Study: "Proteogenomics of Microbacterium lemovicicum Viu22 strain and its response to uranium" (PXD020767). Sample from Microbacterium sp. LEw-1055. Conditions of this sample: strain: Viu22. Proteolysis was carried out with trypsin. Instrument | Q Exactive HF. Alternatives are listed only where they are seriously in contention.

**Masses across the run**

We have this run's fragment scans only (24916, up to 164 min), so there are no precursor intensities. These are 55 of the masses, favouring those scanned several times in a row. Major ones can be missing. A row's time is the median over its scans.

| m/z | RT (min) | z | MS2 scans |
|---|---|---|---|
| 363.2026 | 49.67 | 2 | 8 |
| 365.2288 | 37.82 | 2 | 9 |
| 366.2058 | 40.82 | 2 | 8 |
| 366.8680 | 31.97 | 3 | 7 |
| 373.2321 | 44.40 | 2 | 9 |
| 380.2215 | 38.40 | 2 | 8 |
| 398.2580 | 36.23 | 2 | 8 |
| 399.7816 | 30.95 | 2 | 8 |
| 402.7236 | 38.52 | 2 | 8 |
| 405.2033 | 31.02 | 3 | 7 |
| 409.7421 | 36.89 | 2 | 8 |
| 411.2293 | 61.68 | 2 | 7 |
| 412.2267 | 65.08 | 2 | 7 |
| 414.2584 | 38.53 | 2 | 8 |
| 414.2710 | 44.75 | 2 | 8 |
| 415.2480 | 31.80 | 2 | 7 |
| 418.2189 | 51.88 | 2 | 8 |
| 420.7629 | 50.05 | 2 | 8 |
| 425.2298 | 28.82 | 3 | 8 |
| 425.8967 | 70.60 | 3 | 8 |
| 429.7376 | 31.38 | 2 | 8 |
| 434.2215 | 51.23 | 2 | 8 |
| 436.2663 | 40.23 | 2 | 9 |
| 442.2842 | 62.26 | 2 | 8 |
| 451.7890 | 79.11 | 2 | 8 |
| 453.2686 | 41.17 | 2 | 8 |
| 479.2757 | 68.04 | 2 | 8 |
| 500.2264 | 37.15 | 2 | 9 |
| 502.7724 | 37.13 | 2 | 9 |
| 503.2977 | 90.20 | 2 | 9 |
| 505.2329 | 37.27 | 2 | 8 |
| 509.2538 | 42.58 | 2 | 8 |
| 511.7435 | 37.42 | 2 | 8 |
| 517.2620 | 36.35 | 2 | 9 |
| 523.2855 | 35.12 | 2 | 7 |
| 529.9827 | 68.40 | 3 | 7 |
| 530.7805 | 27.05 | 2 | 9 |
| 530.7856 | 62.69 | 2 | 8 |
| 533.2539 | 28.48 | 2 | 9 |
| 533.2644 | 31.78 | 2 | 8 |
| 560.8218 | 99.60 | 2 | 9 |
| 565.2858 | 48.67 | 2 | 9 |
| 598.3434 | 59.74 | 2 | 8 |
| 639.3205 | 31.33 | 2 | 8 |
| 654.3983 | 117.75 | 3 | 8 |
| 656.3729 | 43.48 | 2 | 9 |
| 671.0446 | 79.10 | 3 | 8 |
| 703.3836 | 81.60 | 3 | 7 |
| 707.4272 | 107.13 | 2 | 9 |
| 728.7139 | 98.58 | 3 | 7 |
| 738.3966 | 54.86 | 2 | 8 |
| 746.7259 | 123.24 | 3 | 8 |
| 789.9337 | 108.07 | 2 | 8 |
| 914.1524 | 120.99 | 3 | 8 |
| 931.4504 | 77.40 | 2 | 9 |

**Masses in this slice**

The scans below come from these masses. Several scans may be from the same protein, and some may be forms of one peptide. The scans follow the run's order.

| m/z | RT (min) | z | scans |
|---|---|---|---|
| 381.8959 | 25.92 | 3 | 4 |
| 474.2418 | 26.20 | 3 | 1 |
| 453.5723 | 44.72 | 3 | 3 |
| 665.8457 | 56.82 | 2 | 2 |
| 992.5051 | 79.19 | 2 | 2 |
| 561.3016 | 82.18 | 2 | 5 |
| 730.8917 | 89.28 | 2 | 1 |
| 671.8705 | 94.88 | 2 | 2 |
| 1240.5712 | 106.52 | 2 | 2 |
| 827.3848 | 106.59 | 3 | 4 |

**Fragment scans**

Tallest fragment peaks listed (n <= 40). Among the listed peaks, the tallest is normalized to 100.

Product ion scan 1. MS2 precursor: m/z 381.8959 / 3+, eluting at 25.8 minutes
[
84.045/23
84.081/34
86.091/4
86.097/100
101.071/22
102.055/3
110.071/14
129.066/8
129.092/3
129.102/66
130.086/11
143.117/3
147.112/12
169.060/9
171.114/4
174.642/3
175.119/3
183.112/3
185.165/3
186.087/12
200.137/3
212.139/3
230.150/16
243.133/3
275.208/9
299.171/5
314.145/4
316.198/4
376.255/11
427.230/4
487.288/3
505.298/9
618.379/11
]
Top hit: LGQQVLETKK, almost certain
Explained peaks: 84.05 E-H2O immonium, 84.08 K-NH3 immonium, 86.10 L/I immonium, 101.07 Q immonium, 102.06 E immonium, 129.10 y1-H2O, 130.09 y1-NH3, 143.12 a2, 147.11 y1, 171.11 b2, 186.09 int. GQ, 212.14 int. TK-H2O, 230.15 int. TK, 243.13 int. LE, 275.21 y2, 299.17 b3, 314.15 int. GQQ, 376.26 y3, 427.23 b4, 487.29 y8++, 505.30 y4, 618.38 y5

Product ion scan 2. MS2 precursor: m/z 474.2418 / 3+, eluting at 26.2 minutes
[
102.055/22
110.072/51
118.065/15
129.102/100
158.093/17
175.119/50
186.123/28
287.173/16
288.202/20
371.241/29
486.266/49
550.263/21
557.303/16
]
Top hit: TRLDSADKPFDR, more likely than not
Source protein: Thymidylate kinase (tmk, A0AAD3ZZ14, Microbacterium maritypicum), if the peptide is right
Explained peaks: 158.09 y1-NH3, 175.12 y1, 186.12 b3++, 371.24 b3, 486.27 b4

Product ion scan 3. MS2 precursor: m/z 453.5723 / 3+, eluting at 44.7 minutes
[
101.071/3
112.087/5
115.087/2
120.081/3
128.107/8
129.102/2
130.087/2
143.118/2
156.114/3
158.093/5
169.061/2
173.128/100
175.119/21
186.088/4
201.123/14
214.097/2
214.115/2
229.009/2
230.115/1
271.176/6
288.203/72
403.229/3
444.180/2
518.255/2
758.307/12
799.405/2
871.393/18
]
Top hit: SLLGQEGRDDLR, highly likely
Explained peaks: 101.07 Q immonium, 112.09 R-NH3 immonium, 158.09 y1-NH3, 173.13 a2, 175.12 y1, 186.09 int. GQ, 201.12 b2, 271.18 y2-NH3, 288.20 y2, 403.23 y3, 444.18 int. GRDD, 518.26 y4

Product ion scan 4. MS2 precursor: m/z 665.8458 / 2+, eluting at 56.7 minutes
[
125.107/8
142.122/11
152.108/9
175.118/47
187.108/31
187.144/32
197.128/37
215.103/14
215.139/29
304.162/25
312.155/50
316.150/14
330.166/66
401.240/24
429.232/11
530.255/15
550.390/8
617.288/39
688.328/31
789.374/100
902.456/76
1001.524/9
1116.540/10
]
Top hit: LTDVLTASPEER, almost certain
Source protein: D-inositol 3-phosphate glycosyltransferase (MTE01_27500, A0A4Y3QNH2, Microbacterium testaceum)
Explained peaks: 175.12 y1, 187.11 int. DV-CO, 187.14 a2, 197.13 b2-H2O, 215.10 int. DV, 215.14 b2, 304.16 y2, 312.16 b3-H2O, 316.15 int. TDV, 330.17 b3, 401.24 a4, 429.23 b4, 530.26 y4, 617.29 y5, 688.33 y6, 789.37 y7, 902.46 y8, 1001.52 y9, 1116.54 y10

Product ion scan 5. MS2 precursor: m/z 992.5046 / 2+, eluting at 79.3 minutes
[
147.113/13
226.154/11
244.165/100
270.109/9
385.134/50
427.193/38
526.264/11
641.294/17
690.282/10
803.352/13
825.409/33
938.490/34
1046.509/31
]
Top hit: TSTHVDLALPGDDAYALPK, highly likely
Explained peaks: 147.11 y1, 226.15 y2-H2O, 244.17 y2, 270.11 int. PGD, 385.13 int. PGDD, 427.19 b4, 526.26 b5, 641.29 b6, 825.41 b8, 938.49 b9, 1046.51 y10

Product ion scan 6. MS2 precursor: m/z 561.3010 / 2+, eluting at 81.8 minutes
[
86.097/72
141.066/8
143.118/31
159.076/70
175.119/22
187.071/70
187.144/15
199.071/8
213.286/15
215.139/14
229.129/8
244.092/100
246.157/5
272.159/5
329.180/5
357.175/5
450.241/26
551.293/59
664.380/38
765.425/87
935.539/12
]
Top hit: DAGLTLTGFAR, almost certain
Explained peaks: 86.10 L/I immonium, 159.08 a2, 175.12 y1, 187.07 b2, 187.14 int. LT-CO, 215.14 int. LT, 229.13 y2-NH3, 244.09 b3, 246.16 y2, 272.16 int. GLT, 329.18 a4, 357.18 b4, 450.24 y4, 551.29 y5, 664.38 y6, 765.43 y7, 935.54 y9

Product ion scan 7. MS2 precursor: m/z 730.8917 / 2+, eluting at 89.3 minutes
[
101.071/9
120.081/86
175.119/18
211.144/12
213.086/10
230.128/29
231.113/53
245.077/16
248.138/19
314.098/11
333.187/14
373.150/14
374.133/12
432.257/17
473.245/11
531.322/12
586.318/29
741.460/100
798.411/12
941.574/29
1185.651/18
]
Top hit: QFDESLPLVVTGR, almost certain
Explained peaks: 101.07 a1, 120.08 F immonium, 175.12 y1, 211.14 int. LP, 245.08 int. DE, 248.14 a2, 333.19 y3, 373.15 b3-H2O, 374.13 b3-NH3, 432.26 y4, 531.32 y5, 741.46 y7, 941.57 y9, 1185.65 y11

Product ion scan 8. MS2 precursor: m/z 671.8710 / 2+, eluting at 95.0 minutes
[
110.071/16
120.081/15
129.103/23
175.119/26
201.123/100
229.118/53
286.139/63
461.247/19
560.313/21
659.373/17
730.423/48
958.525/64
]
Top hit: DLGVDLAVVAGTGR, almost certain
Explained peaks: 175.12 y1, 201.12 a2, 229.12 b2, 286.14 b3, 461.25 y5, 560.31 y6, 659.37 y7, 730.42 y8, 958.53 y10

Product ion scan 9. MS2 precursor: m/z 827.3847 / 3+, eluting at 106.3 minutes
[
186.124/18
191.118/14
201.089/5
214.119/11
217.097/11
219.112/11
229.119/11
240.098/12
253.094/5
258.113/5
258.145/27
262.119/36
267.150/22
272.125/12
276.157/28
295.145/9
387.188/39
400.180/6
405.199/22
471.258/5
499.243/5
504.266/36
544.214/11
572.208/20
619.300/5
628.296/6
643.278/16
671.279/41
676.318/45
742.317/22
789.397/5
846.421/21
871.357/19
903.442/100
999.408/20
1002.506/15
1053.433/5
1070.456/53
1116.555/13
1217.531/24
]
Top hit: GDFDHVAEQAFFNVGGIGDVEEK, almost certain
Explained peaks: 186.12 int. NV-CO, 191.12 int. AF-CO, 201.09 int. AE, 214.12 int. NV, 219.11 int. AF, 229.12 int. VE, 253.09 int. DH, 258.15 y2-H2O, 262.12 int. FN, 267.15 int. FF-CO, 272.13 int. GDV, 276.16 y2, 295.15 int. FF, 387.19 y3-H2O, 400.18 int. AEQA, 405.20 y3, 504.27 y4, 544.21 a5, 572.21 b5, 619.30 y5, 671.28 b6, 676.32 y6, 742.32 b7, 789.40 y7, 846.42 y8, 871.36 b8, 903.44 y9, 999.41 b9, 1002.51 y10, 1053.43 b10-NH3, 1070.46 b10, 1116.56 y11, 1217.53 b11

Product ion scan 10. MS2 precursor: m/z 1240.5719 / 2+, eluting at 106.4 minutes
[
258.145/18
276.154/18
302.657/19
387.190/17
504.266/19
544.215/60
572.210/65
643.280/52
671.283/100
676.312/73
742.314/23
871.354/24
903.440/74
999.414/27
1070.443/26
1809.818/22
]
Same neutral mass as scan 9, in a different charge state and at about the same time. Shared peaks include that scan's b7, b8, b9, b10, y2, y4, y6 and y9.
Top hit: GDFDHVAEQAFFNVGGIGDVEEK, highly likely
Explained peaks: 258.15 y2-H2O, 276.15 y2, 387.19 y3-H2O, 504.27 y4, 544.22 a5, 572.21 b5, 643.28 a6, 671.28 b6, 676.31 y6, 742.31 b7, 871.35 b8, 903.44 y9, 999.41 b9, 1070.44 b10

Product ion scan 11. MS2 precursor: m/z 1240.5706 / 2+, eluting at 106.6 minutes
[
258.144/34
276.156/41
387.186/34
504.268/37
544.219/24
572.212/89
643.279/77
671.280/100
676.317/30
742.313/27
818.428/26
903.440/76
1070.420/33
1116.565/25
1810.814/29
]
The same precursor as scan 10 and at about the same time. Shared peaks include scan 10's b5, b6, b7, y2, y4, y6 and y9.
Top hit: GDFDHVAEQAFFNVGGIGDVEEK, highly likely
Explained peaks: 258.14 y2-H2O, 276.16 y2, 387.19 y3-H2O, 504.27 y4, 544.22 a5, 572.21 b5, 671.28 b6, 676.32 y6, 742.31 b7, 903.44 y9, 1116.57 y11

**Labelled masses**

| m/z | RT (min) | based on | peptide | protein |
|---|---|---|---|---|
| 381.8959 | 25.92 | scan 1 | LGQQVLETKK | - |
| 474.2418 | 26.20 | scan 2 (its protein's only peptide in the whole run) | TRLDSADKPFDR (uncertain) | tmk, if the peptide is right (rests on one peptide) |
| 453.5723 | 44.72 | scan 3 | SLLGQEGRDDLR | - |
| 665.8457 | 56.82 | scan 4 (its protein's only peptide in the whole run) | LTDVLTASPEER | D-inositol 3-phosphate glycosyltransferase (A0A4Y3QNH2) (rests on one peptide) |
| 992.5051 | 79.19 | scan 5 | TSTHVDLALPGDDAYALPK | - |
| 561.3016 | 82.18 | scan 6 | DAGLTLTGFAR | - |
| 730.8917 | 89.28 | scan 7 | QFDESLPLVVTGR | - |
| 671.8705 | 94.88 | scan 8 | DLGVDLAVVAGTGR | - |
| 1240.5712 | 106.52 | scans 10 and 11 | GDFDHVAEQAFFNVGGIGDVEEK | - |
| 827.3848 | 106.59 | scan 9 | GDFDHVAEQAFFNVGGIGDVEEK | - |